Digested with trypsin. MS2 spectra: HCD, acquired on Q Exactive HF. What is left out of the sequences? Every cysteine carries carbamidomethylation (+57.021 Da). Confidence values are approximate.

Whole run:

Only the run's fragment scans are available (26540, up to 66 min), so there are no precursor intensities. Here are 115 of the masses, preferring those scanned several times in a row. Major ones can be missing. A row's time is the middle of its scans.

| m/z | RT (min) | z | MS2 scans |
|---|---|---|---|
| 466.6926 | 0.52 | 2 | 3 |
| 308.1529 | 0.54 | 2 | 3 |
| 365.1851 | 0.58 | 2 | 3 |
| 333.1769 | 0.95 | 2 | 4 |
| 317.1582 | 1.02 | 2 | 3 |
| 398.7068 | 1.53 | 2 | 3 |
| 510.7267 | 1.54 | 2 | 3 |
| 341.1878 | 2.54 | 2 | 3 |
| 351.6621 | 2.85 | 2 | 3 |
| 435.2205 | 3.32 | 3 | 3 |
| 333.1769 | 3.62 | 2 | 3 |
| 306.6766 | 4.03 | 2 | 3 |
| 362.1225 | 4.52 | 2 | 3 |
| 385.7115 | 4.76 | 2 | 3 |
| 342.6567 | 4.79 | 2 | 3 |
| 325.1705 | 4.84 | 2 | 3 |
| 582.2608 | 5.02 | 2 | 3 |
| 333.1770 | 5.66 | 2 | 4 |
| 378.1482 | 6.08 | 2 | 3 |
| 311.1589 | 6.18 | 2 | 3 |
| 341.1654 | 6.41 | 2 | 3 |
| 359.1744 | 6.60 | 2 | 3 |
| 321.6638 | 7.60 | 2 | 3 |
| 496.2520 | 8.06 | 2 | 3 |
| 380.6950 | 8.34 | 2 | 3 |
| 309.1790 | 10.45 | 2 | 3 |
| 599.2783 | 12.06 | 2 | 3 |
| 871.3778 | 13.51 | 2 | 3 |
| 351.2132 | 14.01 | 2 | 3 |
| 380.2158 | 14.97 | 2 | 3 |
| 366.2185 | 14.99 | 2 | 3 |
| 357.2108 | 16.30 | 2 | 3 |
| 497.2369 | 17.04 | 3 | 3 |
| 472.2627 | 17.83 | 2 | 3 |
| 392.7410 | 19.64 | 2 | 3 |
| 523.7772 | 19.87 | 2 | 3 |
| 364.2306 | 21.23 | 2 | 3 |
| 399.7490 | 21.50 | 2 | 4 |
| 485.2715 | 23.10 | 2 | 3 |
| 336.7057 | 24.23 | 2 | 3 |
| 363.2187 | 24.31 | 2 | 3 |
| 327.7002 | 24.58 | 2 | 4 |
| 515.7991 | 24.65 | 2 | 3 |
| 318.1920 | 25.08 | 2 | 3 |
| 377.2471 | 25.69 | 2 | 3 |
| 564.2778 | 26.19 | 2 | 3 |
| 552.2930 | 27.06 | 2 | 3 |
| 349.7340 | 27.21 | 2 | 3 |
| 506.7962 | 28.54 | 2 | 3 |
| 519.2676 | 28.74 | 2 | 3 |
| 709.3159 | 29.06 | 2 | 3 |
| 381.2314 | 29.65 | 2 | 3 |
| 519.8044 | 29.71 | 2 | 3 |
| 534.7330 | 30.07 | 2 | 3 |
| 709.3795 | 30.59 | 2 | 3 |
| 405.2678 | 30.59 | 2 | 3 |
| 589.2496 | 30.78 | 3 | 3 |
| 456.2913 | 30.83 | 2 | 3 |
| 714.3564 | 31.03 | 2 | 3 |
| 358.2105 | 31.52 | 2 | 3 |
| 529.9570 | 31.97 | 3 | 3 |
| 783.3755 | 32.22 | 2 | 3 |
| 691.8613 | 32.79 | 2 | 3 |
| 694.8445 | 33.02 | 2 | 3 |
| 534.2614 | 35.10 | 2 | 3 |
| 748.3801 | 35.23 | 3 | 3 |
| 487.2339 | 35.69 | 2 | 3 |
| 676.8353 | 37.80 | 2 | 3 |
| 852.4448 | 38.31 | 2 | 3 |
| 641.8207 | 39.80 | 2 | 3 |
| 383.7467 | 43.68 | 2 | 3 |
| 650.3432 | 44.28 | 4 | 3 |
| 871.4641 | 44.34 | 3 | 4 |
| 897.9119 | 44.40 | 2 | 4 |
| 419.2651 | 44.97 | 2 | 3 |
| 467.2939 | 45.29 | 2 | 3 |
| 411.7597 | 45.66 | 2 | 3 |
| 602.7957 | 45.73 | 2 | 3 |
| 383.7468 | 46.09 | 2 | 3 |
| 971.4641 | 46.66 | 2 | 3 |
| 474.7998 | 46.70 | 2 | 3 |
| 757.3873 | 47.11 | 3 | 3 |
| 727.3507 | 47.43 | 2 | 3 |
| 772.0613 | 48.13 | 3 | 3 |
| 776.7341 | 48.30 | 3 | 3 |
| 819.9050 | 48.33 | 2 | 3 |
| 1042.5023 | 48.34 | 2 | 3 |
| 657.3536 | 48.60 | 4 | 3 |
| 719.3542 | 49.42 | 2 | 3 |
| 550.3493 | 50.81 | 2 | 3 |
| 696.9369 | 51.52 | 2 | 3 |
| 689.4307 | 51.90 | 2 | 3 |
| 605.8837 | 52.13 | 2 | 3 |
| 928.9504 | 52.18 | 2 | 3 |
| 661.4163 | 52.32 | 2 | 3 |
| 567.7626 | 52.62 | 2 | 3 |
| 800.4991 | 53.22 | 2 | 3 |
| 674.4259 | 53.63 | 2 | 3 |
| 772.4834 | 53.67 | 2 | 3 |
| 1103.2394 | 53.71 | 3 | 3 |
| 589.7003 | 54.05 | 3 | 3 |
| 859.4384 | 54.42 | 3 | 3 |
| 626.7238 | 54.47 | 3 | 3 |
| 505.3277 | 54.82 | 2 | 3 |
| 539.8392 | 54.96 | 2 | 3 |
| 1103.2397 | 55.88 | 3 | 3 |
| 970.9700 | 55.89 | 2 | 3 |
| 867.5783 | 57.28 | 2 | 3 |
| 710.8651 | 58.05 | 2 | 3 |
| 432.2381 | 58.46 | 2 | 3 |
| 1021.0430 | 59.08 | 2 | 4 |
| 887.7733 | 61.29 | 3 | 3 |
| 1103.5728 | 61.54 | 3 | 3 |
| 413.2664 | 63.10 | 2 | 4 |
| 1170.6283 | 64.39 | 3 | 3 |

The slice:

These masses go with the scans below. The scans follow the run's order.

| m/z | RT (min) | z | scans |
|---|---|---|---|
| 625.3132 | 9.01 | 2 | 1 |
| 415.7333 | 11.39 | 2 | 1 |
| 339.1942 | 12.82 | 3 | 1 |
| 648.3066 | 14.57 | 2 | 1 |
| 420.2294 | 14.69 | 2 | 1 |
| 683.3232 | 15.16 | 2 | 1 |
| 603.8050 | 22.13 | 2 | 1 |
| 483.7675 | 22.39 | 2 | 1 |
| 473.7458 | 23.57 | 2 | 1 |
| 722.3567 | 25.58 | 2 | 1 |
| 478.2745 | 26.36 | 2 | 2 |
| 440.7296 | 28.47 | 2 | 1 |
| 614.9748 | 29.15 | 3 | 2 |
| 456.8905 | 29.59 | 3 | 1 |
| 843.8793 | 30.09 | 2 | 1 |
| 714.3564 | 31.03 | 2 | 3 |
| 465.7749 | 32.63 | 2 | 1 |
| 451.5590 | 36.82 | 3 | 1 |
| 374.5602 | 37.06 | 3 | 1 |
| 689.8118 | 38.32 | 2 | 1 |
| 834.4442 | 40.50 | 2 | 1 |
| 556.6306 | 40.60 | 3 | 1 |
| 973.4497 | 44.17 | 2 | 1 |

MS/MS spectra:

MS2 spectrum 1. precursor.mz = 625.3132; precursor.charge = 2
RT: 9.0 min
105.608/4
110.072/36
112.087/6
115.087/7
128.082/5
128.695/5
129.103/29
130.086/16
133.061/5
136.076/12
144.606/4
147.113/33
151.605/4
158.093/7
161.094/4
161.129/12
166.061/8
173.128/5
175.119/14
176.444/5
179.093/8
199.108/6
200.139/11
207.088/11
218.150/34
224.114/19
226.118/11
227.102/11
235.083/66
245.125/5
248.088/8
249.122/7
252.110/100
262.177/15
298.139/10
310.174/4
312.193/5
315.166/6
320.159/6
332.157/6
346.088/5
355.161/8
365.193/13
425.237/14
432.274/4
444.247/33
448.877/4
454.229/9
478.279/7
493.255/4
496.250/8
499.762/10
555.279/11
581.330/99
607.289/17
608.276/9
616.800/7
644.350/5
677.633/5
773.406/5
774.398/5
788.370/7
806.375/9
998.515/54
First choice: NHPQEVTPEAK - 99%
Fragment assignments: 147.11 -> y(1), 218.15 -> y(2), 444.25 -> y(4), 773.41 -> y(7), 998.52 -> y(9), 499.76 -> y(9)++, 252.11 -> b(2), 806.38 -> b(7), 129.10 -> y(1)-H2O, 130.09 -> y(1)-NH3, 200.14 -> y(2)-H2O, 235.08 -> b(2)-NH3, 788.37 -> b(7)-H2O, 224.11 -> a(2), 616.80 -> precursor-NH3++, 199.11 -> internal TP, 226.12 -> internal PQ, 227.10 -> internal PE, 298.14 -> internal PEA, 355.16 -> internal PQE, 454.23 -> internal PQEV, 555.28 -> internal PQEVT, 110.07 -> Imm-H

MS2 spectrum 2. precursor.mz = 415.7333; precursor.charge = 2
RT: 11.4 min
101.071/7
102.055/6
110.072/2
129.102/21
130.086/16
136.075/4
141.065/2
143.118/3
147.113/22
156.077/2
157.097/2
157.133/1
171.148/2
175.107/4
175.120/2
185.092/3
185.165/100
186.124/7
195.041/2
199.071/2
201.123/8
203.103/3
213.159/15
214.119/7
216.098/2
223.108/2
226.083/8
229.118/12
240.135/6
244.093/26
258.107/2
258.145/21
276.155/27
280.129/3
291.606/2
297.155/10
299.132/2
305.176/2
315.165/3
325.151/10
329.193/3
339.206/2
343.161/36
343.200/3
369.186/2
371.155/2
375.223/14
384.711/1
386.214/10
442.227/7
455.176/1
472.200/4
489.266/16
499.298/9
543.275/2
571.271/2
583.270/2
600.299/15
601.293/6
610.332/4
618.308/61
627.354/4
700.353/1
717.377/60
First choice: IVENVEK - 98%
Fragment assignments: 147.11 -> y(1), 276.16 -> y(2), 375.22 -> y(3), 489.27 -> y(4), 618.31 -> y(5), 717.38 -> y(6), 213.16 -> b(2), 129.10 -> y(1)-H2O, 130.09 -> y(1)-NH3, 258.15 -> y(2)-H2O, 600.30 -> y(5)-H2O, 700.35 -> y(6)-NH3, 185.17 -> a(2), 186.12 -> internal NV-CO, 201.12 -> internal VE-CO, 214.12 -> internal NV, 216.10 -> internal EN-CO, 226.08 -> internal EN-H2O, 229.12 -> internal VE, 244.09 -> internal EN, 325.15 -> internal VEN-H2O, 343.16 -> internal VEN, 442.23 -> internal VENV, 472.20 -> internal ENVE, 102.06 -> Imm-E

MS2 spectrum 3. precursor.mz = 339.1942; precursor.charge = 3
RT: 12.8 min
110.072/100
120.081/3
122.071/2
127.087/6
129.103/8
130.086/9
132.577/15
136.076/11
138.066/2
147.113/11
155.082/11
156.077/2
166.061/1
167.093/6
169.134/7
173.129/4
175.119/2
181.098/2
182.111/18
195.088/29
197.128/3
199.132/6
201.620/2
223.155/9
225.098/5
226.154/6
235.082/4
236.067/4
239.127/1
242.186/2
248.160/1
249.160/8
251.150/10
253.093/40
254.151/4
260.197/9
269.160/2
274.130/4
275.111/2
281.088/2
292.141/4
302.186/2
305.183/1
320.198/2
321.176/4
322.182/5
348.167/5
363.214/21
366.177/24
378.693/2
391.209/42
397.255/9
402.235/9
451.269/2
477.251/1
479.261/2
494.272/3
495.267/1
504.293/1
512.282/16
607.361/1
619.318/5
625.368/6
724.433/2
First choice: HGPVIDHIK - 99%
Fragment assignments: 147.11 -> y(1), 260.20 -> y(2), 397.26 -> y(3), 199.13 -> y(3)++, 512.28 -> y(4), 625.37 -> y(5), 724.43 -> y(6), 195.09 -> b(2), 292.14 -> b(3), 391.21 -> b(4), 504.29 -> b(5), 619.32 -> b(6), 378.69 -> b(7)++, 129.10 -> y(1)-H2O, 130.09 -> y(1)-NH3, 242.19 -> y(2)-H2O, 494.27 -> y(4)-H2O, 607.36 -> y(5)-H2O, 274.13 -> b(3)-H2O, 167.09 -> a(2), 363.21 -> a(4), 127.09 -> internal GP-CO, 155.08 -> internal GP, 169.13 -> internal PV-CO, 197.13 -> internal PV, 223.16 -> internal HI-CO, 225.10 -> internal DH-CO, 251.15 -> internal HI, 253.09 -> internal DH, 254.15 -> internal GPV, 366.18 -> internal IDH, 479.26 -> internal IDHI, 110.07 -> Imm-H

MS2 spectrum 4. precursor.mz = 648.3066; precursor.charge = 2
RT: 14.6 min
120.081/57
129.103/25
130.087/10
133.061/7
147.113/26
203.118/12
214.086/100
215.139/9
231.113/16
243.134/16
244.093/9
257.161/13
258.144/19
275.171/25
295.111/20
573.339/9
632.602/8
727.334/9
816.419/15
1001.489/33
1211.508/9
First choice: FM(+15.99)GQNENAIQK - 99%
Fragment assignments: 147.11 -> y(1), 275.17 -> y(2), 573.34 -> y(5), 816.42 -> y(7), 1001.49 -> y(9), 295.11 -> b(2), 129.10 -> y(1)-H2O, 130.09 -> y(1)-NH3, 257.16 -> y(2)-H2O, 258.14 -> y(2)-NH3, 231.11 -> b(2)-CH4SO, 244.09 -> internal NE, 120.08 -> Imm-F

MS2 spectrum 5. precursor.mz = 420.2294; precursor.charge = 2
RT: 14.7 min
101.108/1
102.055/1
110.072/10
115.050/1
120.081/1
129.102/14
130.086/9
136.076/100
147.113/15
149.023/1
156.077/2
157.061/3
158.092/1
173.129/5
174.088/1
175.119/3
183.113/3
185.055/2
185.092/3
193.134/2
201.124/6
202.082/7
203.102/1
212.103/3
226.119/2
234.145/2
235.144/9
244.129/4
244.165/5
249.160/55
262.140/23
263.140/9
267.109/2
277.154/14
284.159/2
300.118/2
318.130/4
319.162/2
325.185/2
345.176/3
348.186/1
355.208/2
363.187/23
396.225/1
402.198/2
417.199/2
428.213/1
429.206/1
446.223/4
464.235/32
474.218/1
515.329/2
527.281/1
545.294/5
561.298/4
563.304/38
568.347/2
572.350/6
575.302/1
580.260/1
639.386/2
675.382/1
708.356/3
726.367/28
First choice: IYVTTDK - 99%
Fragment assignments: 147.11 -> y(1), 262.14 -> y(2), 363.19 -> y(3), 464.24 -> y(4), 563.30 -> y(5), 726.37 -> y(6), 277.15 -> b(2), 129.10 -> y(1)-H2O, 130.09 -> y(1)-NH3, 244.13 -> y(2)-H2O, 345.18 -> y(3)-H2O, 446.22 -> y(4)-H2O, 545.29 -> y(5)-H2O, 708.36 -> y(6)-H2O, 249.16 -> a(2), 173.13 -> internal VT-CO, 183.11 -> internal VT-H2O, 185.09 -> internal TT-H2O, 201.12 -> internal VT, 203.10 -> internal TT, 235.14 -> internal YV-CO, 263.14 -> internal YV, 300.12 -> internal TTD-H2O, 318.13 -> internal TTD, 417.20 -> internal VTTD, 101.11 -> Imm-K, 136.08 -> Imm-Y

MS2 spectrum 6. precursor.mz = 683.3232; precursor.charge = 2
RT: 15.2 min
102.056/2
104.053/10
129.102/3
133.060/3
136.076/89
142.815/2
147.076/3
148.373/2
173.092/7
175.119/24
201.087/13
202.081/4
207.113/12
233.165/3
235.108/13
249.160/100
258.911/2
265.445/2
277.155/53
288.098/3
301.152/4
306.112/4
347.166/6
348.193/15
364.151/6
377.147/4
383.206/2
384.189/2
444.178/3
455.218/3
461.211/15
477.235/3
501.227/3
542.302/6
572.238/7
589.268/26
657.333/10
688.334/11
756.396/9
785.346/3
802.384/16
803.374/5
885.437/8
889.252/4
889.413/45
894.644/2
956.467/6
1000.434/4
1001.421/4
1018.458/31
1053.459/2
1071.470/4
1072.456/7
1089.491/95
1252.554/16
First choice: IYAESNVQNGDR - 99%
Fragment assignments: 175.12 -> y(1), 347.17 -> y(3), 461.21 -> y(4), 589.27 -> y(5), 688.33 -> y(6), 802.38 -> y(7), 889.41 -> y(8), 1018.46 -> y(9), 1089.49 -> y(10), 1252.55 -> y(11), 277.16 -> b(2), 348.19 -> b(3), 477.24 -> b(4), 572.24 -> y(5)-NH3, 785.35 -> y(7)-NH3, 1000.43 -> y(9)-H2O, 1001.42 -> y(9)-NH3, 1072.46 -> y(10)-NH3, 249.16 -> a(2), 173.09 -> internal AE-CO, 201.09 -> internal AE, 202.08 -> internal SN, 207.11 -> internal YA-CO, 235.11 -> internal YA, 301.15 -> internal SNV, 364.15 -> internal YAE, 102.06 -> Imm-E, 136.08 -> Imm-Y

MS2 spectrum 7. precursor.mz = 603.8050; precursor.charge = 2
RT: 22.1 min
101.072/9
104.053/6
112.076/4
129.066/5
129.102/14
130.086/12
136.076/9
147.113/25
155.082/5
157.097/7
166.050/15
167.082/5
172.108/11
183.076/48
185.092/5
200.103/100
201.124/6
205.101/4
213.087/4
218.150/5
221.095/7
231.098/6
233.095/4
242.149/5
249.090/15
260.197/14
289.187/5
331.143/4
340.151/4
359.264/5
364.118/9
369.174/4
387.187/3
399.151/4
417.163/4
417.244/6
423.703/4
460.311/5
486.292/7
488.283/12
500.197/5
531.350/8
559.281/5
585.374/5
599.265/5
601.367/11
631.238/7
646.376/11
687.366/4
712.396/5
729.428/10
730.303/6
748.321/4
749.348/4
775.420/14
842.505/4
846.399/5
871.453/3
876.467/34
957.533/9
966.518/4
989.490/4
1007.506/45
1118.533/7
First choice: AQMTEDATVIK - 99%
Fragment assignments: 147.11 -> y(1), 260.20 -> y(2), 359.26 -> y(3), 460.31 -> y(4), 531.35 -> y(5), 646.38 -> y(6), 775.42 -> y(7), 876.47 -> y(8), 1007.51 -> y(9), 200.10 -> b(2), 331.14 -> b(3), 129.10 -> y(1)-H2O, 130.09 -> y(1)-NH3, 989.49 -> y(9)-H2O, 1118.53 -> y(10)-NH3, 559.28 -> y(10)-H2O++, 183.08 -> b(2)-NH3, 172.11 -> a(2), 201.12 -> internal TV, 205.10 -> internal MT-CO, 213.09 -> internal TE-H2O, 231.10 -> internal TE, 233.10 -> internal MT, 387.19 -> internal DATV, 417.16 -> internal TEDA, 101.07 -> Imm-Q, 104.05 -> Imm-M

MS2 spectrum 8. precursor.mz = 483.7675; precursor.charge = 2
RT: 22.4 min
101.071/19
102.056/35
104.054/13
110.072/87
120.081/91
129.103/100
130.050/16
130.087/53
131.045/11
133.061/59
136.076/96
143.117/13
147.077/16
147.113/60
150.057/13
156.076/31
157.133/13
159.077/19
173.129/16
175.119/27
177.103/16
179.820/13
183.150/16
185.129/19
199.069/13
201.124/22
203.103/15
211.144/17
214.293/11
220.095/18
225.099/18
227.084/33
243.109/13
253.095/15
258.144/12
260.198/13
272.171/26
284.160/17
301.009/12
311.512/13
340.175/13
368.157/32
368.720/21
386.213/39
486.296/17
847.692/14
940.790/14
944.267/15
First choice: unassigned

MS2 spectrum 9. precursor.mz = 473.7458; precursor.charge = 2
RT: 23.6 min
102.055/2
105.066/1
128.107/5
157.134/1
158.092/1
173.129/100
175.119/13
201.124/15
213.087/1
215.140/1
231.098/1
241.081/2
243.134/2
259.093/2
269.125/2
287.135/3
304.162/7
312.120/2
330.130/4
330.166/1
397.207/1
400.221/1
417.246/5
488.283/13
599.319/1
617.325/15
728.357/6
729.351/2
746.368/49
First choice: SIEEAIER - 99%
Fragment assignments: 175.12 -> y(1), 304.16 -> y(2), 417.25 -> y(3), 488.28 -> y(4), 617.33 -> y(5), 746.37 -> y(6), 201.12 -> b(2), 330.17 -> b(3), 158.09 -> y(1)-NH3, 287.14 -> y(2)-NH3, 400.22 -> y(3)-NH3, 599.32 -> y(5)-H2O, 728.36 -> y(6)-H2O, 173.13 -> a(2), 215.14 -> internal IE-CO, 231.10 -> internal EE-CO, 241.08 -> internal EE-H2O, 243.13 -> internal IE, 259.09 -> internal EE, 312.12 -> internal EEA-H2O, 330.13 -> internal EEA, 102.06 -> Imm-E

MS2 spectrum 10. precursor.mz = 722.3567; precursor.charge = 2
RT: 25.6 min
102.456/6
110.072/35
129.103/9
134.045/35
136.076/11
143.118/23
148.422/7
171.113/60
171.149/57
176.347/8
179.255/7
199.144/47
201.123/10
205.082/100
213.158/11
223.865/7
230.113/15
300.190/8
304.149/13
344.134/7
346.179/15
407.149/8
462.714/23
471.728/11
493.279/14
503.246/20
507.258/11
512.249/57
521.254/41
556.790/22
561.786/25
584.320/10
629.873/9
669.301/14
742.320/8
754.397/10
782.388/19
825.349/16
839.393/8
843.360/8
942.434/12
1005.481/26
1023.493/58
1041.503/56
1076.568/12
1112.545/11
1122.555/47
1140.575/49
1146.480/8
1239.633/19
First choice: VVM(+15.99)EGHIGTTVVAD - 35%; alternatively VVMGEH(+15.99)IGTTVVAD - 30%; alternatively VVM(+15.99)GEHIGTTVVAD - 10%
Fragment assignments, assuming the first: 134.05 -> y(1), 205.08 -> y(2), 304.15 -> y(3), 199.14 -> b(2), 346.18 -> b(3), 669.30 -> b(6), 782.39 -> b(7), 1041.50 -> b(10), 521.25 -> b(10)++, 1140.58 -> b(11), 1239.63 -> b(12), 1023.49 -> b(10)-H2O, 512.25 -> b(10)-H2O++, 1076.57 -> b(11)-CH4SO, 1122.56 -> b(11)-H2O, 561.79 -> b(11)-H2O++, 171.15 -> a(2), 143.12 -> internal IG-CO, 171.11 -> internal IG, 201.12 -> internal TV, 300.19 -> internal TVV, 110.07 -> Imm-H

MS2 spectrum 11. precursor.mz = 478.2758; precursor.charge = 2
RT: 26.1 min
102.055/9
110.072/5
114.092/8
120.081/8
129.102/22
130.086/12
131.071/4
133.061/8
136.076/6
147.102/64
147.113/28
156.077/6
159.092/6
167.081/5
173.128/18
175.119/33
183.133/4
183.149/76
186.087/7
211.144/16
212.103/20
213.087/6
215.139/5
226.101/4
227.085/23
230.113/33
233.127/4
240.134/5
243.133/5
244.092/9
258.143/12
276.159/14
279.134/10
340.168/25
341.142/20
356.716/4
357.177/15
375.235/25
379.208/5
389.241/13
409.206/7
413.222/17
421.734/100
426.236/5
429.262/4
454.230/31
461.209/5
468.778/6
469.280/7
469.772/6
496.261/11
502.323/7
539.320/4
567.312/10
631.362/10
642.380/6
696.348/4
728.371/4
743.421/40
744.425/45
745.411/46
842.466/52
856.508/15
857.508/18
First choice: IPNELIEK - 99%
Fragment assignments: 147.11 -> y(1), 276.16 -> y(2), 389.24 -> y(3), 502.32 -> y(4), 631.36 -> y(5), 745.41 -> y(6), 842.47 -> y(7), 421.73 -> y(7)++, 211.14 -> b(2), 454.23 -> b(4), 567.31 -> b(5), 129.10 -> y(1)-H2O, 130.09 -> y(1)-NH3, 258.14 -> y(2)-H2O, 728.37 -> y(6)-NH3, 413.22 -> y(7)-NH3++, 183.15 -> a(2), 426.24 -> a(4), 539.32 -> a(5), 469.28 -> precursor-H2O++, 469.77 -> precursor-NH3++, 212.10 -> internal PN, 215.14 -> internal EL-CO, 243.13 -> internal EL, 244.09 -> internal NE, 357.18 -> internal NEL, 102.06 -> Imm-E

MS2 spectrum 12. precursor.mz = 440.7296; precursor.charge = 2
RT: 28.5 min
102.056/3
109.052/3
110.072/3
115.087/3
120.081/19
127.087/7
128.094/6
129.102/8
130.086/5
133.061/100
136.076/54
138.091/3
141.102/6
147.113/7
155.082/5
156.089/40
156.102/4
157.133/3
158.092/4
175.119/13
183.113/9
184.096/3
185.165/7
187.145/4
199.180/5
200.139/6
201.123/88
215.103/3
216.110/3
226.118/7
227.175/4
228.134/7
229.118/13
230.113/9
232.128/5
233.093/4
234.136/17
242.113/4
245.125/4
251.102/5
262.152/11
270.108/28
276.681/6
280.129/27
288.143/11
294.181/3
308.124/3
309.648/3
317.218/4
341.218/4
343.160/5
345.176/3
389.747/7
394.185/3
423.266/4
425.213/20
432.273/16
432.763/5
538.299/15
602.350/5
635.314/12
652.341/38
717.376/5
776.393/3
First choice: DLNLYSR - 98%
Fragment assignments: 175.12 -> y(1), 262.15 -> y(2), 425.21 -> y(3), 538.30 -> y(4), 652.34 -> y(5), 229.12 -> b(2), 343.16 -> b(3), 158.09 -> y(1)-NH3, 245.13 -> y(2)-NH3, 635.31 -> y(5)-NH3, 201.12 -> a(2), 341.22 -> internal LNL, 136.08 -> Imm-Y

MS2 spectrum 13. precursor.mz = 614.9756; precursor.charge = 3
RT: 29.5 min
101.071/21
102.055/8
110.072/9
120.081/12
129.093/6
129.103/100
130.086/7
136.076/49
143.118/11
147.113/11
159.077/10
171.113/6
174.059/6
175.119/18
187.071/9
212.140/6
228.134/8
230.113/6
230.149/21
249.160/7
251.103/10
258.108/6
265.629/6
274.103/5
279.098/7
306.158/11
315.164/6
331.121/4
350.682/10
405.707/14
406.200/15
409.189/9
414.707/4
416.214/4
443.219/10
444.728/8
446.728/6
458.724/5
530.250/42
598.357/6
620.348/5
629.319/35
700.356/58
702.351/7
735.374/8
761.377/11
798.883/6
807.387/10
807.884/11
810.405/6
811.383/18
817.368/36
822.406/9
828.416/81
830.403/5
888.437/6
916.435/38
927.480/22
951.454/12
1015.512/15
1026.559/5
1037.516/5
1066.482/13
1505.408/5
First choice: TKGEAGTGDVVQAVSHMR - 98%
Fragment assignments: 175.12 -> y(1), 306.16 -> y(2), 443.22 -> y(3), 530.25 -> y(4), 265.63 -> y(4)++, 629.32 -> y(5), 315.16 -> y(5)++, 700.36 -> y(6), 350.68 -> y(6)++, 828.42 -> y(7), 414.71 -> y(7)++, 927.48 -> y(8), 1026.56 -> y(9), 807.39 -> y(16)++, 230.15 -> b(2), 416.21 -> b(4), 702.35 -> b(8), 817.37 -> b(9), 409.19 -> b(9)++, 916.44 -> b(10), 458.72 -> b(10)++, 1015.51 -> b(11), 810.41 -> y(7)-H2O, 811.38 -> y(7)-NH3, 405.71 -> y(7)-H2O++, 406.20 -> y(7)-NH3++, 798.88 -> y(16)-NH3++, 212.14 -> b(2)-H2O, 888.44 -> a(10), 143.12 -> internal AV-CO, 159.08 -> internal GT, 171.11 -> internal AV, 187.07 -> internal GE, 228.13 -> internal VQ, 230.11 -> internal AGT, 258.11 -> internal GEA, 274.10 -> internal TGD, 101.07 -> Imm-Q, 102.06 -> Imm-E, 110.07 -> Imm-H, 807.88 -> y(16)++ iso1

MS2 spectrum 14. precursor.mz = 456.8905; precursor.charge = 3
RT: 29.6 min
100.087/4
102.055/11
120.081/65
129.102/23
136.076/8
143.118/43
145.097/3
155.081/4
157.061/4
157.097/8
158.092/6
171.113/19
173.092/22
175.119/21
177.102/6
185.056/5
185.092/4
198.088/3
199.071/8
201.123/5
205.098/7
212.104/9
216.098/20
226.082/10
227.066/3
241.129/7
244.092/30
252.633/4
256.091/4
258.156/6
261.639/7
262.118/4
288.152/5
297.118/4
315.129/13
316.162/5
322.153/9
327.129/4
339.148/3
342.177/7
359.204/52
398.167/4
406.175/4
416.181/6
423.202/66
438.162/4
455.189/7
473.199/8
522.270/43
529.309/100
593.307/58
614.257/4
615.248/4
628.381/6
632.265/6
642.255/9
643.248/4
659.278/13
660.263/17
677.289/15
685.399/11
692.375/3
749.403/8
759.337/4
First choice: NEATGFGVAVTM(+15.99)R - 99%
Fragment assignments: 175.12 -> y(1), 322.15 -> y(2), 423.20 -> y(3), 212.10 -> y(3)++, 522.27 -> y(4), 261.64 -> y(4)++, 593.31 -> y(5), 692.38 -> y(6), 749.40 -> y(7), 244.09 -> b(2), 315.13 -> b(3), 416.18 -> b(4), 473.20 -> b(5), 677.29 -> b(7), 158.09 -> y(1)-NH3, 258.16 -> y(2)-CH4SO, 359.20 -> y(3)-CH4SO, 406.18 -> y(3)-NH3, 252.63 -> y(4)-H2O++, 529.31 -> y(5)-CH4SO, 288.15 -> y(5)-H2O++, 628.38 -> y(6)-CH4SO, 685.40 -> y(7)-CH4SO, 226.08 -> b(2)-H2O, 227.07 -> b(2)-NH3, 297.12 -> b(3)-H2O, 398.17 -> b(4)-H2O, 455.19 -> b(5)-H2O, 659.28 -> b(7)-H2O, 660.26 -> b(7)-NH3, 759.34 -> b(8)-NH3, 216.10 -> a(2), 129.10 -> internal GV-CO, 143.12 -> internal VA-CO, 145.10 -> internal AT-CO, 155.08 -> internal AT-H2O, 157.10 -> internal GV, 171.11 -> internal VA, 173.09 -> internal AT, 177.10 -> internal GF-CO, 201.12 -> internal VT, 205.10 -> internal GF, 262.12 -> internal GFG, 102.06 -> Imm-E, 120.08 -> Imm-F

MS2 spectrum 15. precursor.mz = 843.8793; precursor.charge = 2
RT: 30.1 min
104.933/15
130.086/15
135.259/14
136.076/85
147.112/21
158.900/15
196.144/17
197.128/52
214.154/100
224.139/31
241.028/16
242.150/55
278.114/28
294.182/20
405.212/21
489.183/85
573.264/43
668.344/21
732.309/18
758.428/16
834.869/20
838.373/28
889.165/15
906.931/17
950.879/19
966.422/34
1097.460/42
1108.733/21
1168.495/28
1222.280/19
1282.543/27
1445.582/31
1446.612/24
First choice: QLYNAMQNSNDNFK - 99%
Fragment assignments: 147.11 -> y(1), 294.18 -> y(2), 838.37 -> y(7), 966.42 -> y(8), 1097.46 -> y(9), 1168.50 -> y(10), 1282.54 -> y(11), 242.15 -> b(2), 405.21 -> b(3), 130.09 -> y(1)-NH3, 224.14 -> b(2)-H2O, 573.26 -> b(5)-NH3, 214.15 -> a(2), 834.87 -> precursor-H2O++, 278.11 -> internal YN, 136.08 -> Imm-Y

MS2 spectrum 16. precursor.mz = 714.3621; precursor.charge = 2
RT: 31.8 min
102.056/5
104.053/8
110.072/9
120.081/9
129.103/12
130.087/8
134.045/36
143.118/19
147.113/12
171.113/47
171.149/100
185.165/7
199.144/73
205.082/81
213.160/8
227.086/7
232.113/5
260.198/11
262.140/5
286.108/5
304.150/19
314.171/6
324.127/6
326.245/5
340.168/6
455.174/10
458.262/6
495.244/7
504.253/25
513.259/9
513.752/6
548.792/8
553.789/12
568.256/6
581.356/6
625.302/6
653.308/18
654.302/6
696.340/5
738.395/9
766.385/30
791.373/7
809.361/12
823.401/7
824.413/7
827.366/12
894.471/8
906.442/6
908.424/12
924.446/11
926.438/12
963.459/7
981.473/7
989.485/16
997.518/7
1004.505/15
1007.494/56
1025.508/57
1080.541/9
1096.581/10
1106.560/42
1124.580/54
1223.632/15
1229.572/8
First choice: VVMGEHIGTTVVAD - 99%
Fragment assignments: 134.05 -> y(1), 205.08 -> y(2), 304.15 -> y(3), 1229.57 -> y(12), 199.14 -> b(2), 653.31 -> b(6), 766.39 -> b(7), 823.40 -> b(8), 924.45 -> b(9), 1025.51 -> b(10), 513.26 -> b(10)++, 1124.58 -> b(11), 1223.63 -> b(12), 894.47 -> y(9)-H2O, 1080.54 -> y(11)-H2O, 906.44 -> b(9)-H2O, 1007.49 -> b(10)-H2O, 504.25 -> b(10)-H2O++, 1106.56 -> b(11)-H2O, 553.79 -> b(11)-H2O++, 171.15 -> a(2), 738.40 -> a(7), 997.52 -> a(10), 1096.58 -> a(11), 143.12 -> internal IG-CO, 171.11 -> internal IG, 324.13 -> internal GEH, 455.17 -> internal MGEH, 102.06 -> Imm-E, 104.05 -> Imm-M, 110.07 -> Imm-H

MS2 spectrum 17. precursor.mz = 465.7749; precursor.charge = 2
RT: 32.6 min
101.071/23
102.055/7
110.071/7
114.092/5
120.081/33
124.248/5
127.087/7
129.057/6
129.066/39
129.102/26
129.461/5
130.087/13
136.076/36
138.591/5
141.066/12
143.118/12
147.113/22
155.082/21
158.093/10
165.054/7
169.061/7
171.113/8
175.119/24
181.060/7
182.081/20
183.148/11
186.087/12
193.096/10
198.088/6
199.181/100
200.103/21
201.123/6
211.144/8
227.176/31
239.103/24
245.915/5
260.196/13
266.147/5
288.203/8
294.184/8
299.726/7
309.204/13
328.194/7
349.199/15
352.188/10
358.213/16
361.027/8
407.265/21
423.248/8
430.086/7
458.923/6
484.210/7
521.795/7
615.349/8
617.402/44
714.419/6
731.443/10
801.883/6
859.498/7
First choice: AGANPIFLK - 99%
Fragment assignments: 147.11 -> y(1), 260.20 -> y(2), 407.27 -> y(3), 617.40 -> y(5), 309.20 -> y(5)++, 731.44 -> y(6), 859.50 -> y(8), 129.07 -> b(2), 200.10 -> b(3), 129.10 -> y(1)-H2O, 130.09 -> y(1)-NH3, 714.42 -> y(6)-NH3, 101.07 -> a(2), 358.21 -> internal PIF, 120.08 -> Imm-F

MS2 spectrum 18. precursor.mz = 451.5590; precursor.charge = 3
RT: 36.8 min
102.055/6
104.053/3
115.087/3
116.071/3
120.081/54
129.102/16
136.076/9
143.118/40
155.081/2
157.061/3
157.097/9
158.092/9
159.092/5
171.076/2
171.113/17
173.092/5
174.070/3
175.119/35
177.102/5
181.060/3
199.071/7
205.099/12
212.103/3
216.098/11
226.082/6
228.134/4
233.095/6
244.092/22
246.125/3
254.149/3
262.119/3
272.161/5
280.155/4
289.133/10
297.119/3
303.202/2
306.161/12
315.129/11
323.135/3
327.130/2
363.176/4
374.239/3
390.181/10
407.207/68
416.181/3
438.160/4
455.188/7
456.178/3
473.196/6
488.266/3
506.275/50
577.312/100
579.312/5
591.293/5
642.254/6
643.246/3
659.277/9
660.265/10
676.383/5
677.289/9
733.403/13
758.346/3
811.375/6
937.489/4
Compared with scan 14, the neutral mass is about 15.99 Da lighter. The peaks in common include scan 14's b(2), b(3), b(4), b(5), b(7) and y(1). Moved by the same mass: scan 14's y(2) to 306.16, y(3) to 407.21, y(4) to 506.28, y(5) to 577.31, y(6) to 676.38.
First choice: NEATGFGVAVTMR - 99%
Fragment assignments: 175.12 -> y(1), 306.16 -> y(2), 407.21 -> y(3), 506.28 -> y(4), 577.31 -> y(5), 676.38 -> y(6), 733.40 -> y(7), 937.49 -> y(9), 244.09 -> b(2), 315.13 -> b(3), 416.18 -> b(4), 473.20 -> b(5), 677.29 -> b(7), 158.09 -> y(1)-NH3, 289.13 -> y(2)-NH3, 390.18 -> y(3)-NH3, 488.27 -> y(4)-H2O, 280.16 -> y(5)-H2O++, 226.08 -> b(2)-H2O, 297.12 -> b(3)-H2O, 455.19 -> b(5)-H2O, 456.18 -> b(5)-NH3, 659.28 -> b(7)-H2O, 660.27 -> b(7)-NH3, 758.35 -> b(8)-H2O, 216.10 -> a(2), 129.10 -> internal GV-CO, 143.12 -> internal VA-CO, 155.08 -> internal AT-H2O, 157.10 -> internal GV, 171.11 -> internal VA, 173.09 -> internal AT, 177.10 -> internal GF-CO, 205.10 -> internal GF, 228.13 -> internal GVA, 233.10 -> internal TM, 254.15 -> internal AVT-H2O, 262.12 -> internal GFG, 272.16 -> internal AVT, 102.06 -> Imm-E, 104.05 -> Imm-M, 120.08 -> Imm-F

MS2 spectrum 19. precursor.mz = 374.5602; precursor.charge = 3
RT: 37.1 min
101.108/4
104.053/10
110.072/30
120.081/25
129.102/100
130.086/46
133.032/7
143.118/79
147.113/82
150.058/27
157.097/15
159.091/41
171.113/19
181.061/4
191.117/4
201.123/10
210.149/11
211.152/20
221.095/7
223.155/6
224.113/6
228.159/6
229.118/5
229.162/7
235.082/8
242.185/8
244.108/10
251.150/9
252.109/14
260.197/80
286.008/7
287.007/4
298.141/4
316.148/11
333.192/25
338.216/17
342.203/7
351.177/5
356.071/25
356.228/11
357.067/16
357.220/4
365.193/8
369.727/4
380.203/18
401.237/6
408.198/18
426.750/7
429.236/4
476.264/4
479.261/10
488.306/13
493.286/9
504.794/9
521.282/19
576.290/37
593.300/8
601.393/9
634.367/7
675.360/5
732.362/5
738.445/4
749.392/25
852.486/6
First choice: LGVNHILDLK - 99%
Fragment assignments: 147.11 -> y(1), 260.20 -> y(2), 488.31 -> y(4), 601.39 -> y(5), 738.45 -> y(6), 369.73 -> y(6)++, 852.49 -> y(7), 426.75 -> y(7)++, 504.79 -> y(9)++, 171.11 -> b(2), 521.28 -> b(5), 634.37 -> b(6), 129.10 -> y(1)-H2O, 130.09 -> y(1)-NH3, 143.12 -> a(2), 242.19 -> a(3), 493.29 -> a(5), 342.20 -> internal ILD, 351.18 -> internal VNH, 365.19 -> internal NHI, 408.20 -> internal GVNH, 479.26 -> internal HILD, 101.11 -> Imm-K, 110.07 -> Imm-H

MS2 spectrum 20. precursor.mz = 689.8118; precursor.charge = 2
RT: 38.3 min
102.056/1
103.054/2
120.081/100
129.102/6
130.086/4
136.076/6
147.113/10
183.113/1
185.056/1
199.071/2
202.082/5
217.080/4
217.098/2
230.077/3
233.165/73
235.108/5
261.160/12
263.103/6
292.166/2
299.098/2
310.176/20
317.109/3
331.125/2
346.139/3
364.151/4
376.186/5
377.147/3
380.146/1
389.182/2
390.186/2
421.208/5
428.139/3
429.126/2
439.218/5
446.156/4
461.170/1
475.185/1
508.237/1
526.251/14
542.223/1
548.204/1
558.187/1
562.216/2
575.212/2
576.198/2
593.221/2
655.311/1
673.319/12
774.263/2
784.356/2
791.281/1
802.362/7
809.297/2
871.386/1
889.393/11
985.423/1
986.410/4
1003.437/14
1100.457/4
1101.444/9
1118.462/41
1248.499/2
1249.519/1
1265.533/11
First choice: LFDNSEFSEYK - 99%
Fragment assignments: 147.11 -> y(1), 310.18 -> y(2), 439.22 -> y(3), 526.25 -> y(4), 673.32 -> y(5), 802.36 -> y(6), 889.39 -> y(7), 1003.44 -> y(8), 1118.46 -> y(9), 1265.53 -> y(10), 261.16 -> b(2), 376.19 -> b(3), 129.10 -> y(1)-H2O, 130.09 -> y(1)-NH3, 292.17 -> y(2)-H2O, 421.21 -> y(3)-H2O, 508.24 -> y(4)-H2O, 655.31 -> y(5)-H2O, 784.36 -> y(6)-H2O, 871.39 -> y(7)-H2O, 985.42 -> y(8)-H2O, 986.41 -> y(8)-NH3, 1100.46 -> y(9)-H2O, 1101.44 -> y(9)-NH3, 1248.50 -> y(10)-NH3, 233.17 -> a(2), 199.07 -> internal SE-H2O, 202.08 -> internal NS, 217.08 -> internal SE, 217.10 -> internal FS-H2O, 230.08 -> internal DN, 235.11 -> internal FS, 263.10 -> internal FD, 299.10 -> internal DNS-H2O, 317.11 -> internal DNS, 331.13 -> internal NSE, 346.14 -> internal SEF-H2O, 364.15 -> internal SEF, 377.15 -> internal FDN, 380.15 -> internal SEY, 102.06 -> Imm-E, 120.08 -> Imm-F, 136.08 -> Imm-Y

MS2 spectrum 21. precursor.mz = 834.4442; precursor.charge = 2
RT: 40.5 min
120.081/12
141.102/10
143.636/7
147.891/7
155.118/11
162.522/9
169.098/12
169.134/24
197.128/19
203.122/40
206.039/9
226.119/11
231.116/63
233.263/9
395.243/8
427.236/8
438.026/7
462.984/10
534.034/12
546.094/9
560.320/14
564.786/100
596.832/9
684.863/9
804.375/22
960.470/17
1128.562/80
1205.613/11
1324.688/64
First choice: VMIPVPAGVEDGQTVR - 90%
Fragment assignments: 560.32 -> y(5), 804.38 -> y(7), 960.47 -> y(9), 1128.56 -> y(11), 564.79 -> y(11)++, 1324.69 -> y(13), 231.12 -> b(2), 203.12 -> a(2), 141.10 -> internal PA-CO, 169.10 -> internal PA, 169.13 -> internal PV-CO, 197.13 -> internal PV, 226.12 -> internal PAG

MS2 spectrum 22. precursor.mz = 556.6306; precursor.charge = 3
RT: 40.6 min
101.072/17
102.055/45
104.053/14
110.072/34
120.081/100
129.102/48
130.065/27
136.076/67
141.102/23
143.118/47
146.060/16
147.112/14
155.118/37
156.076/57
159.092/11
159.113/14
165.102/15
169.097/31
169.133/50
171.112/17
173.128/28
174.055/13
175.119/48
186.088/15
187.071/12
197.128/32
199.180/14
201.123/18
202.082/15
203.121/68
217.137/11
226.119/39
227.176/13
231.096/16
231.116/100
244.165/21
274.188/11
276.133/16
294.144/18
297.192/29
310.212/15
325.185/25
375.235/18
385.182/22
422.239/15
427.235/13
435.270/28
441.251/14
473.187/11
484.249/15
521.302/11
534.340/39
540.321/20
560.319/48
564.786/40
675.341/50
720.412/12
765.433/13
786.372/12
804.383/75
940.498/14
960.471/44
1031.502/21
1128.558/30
Same neutral mass as scan 21, in a different charge state and at about the same time. Recurring here: that scan's b(2), y(5), y(7), y(9), y(11) and y(11)++.
First choice: VMIPVPAGVEDGQTVR - 99%
Fragment assignments: 175.12 -> y(1), 274.19 -> y(2), 375.24 -> y(3), 560.32 -> y(5), 675.34 -> y(6), 804.38 -> y(7), 960.47 -> y(9), 1031.50 -> y(10), 1128.56 -> y(11), 564.79 -> y(11)++, 231.12 -> b(2), 441.25 -> b(4), 540.32 -> b(5), 765.43 -> b(8), 786.37 -> y(7)-H2O, 203.12 -> a(2), 226.12 -> internal PAG, 310.21 -> internal IPV, 325.19 -> internal VPAG, 422.24 -> internal PVPAG, 101.07 -> Imm-Q, 102.06 -> Imm-E, 104.05 -> Imm-M

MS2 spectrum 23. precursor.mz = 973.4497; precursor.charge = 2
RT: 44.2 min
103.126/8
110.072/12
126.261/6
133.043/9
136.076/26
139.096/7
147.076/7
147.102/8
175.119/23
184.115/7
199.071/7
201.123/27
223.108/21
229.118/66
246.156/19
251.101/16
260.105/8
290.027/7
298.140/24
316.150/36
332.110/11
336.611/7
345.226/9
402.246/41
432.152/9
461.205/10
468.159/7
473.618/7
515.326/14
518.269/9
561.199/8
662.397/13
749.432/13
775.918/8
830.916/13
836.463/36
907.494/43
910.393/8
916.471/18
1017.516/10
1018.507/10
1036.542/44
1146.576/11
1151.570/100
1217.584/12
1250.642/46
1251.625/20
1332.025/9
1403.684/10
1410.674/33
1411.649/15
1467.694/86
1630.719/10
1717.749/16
First choice: VESYGCVDEASSFIGVAR - 99%
Fragment assignments: 175.12 -> y(1), 246.16 -> y(2), 345.23 -> y(3), 402.25 -> y(4), 515.33 -> y(5), 662.40 -> y(6), 749.43 -> y(7), 836.46 -> y(8), 907.49 -> y(9), 1036.54 -> y(10), 1151.57 -> y(11), 1250.64 -> y(12), 1410.67 -> y(13), 1467.69 -> y(14), 229.12 -> b(2), 316.15 -> b(3), 298.14 -> b(3)-H2O, 461.21 -> b(4)-H2O, 201.12 -> a(2), 223.11 -> internal SY-CO, 251.10 -> internal SY, 260.11 -> internal CV, 432.15 -> internal GCVD, 133.04 -> Imm-C(cam), 136.08 -> Imm-Y

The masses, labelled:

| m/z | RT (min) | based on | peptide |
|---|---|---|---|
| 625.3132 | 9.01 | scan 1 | NHPQEVTPEAK |
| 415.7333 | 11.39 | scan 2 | IVENVEK |
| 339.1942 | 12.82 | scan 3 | HGPVIDHIK |
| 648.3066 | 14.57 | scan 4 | FM(+15.99)GQNENAIQK |
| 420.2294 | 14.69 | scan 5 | IYVTTDK |
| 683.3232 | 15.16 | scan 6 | IYAESNVQNGDR |
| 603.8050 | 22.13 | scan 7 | AQMTEDATVIK |
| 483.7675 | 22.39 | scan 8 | unassigned |
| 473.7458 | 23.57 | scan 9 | SIEEAIER |
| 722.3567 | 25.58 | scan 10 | VVM(+15.99)EGHIGTTVVAD (only a guess) |
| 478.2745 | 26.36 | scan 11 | IPNELIEK |
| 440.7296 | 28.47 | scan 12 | DLNLYSR |
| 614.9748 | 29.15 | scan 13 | TKGEAGTGDVVQAVSHMR |
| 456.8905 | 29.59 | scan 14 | NEATGFGVAVTM(+15.99)R |
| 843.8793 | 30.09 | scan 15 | QLYNAMQNSNDNFK |
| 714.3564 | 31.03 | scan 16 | VVMGEHIGTTVVAD |
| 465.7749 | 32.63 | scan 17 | AGANPIFLK |
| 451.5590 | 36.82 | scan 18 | NEATGFGVAVTMR |
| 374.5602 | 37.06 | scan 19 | LGVNHILDLK |
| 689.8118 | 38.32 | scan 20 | LFDNSEFSEYK |
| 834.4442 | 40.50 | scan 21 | VMIPVPAGVEDGQTVR |
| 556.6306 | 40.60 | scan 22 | VMIPVPAGVEDGQTVR |
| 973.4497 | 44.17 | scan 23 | VESYGCVDEASSFIGVAR |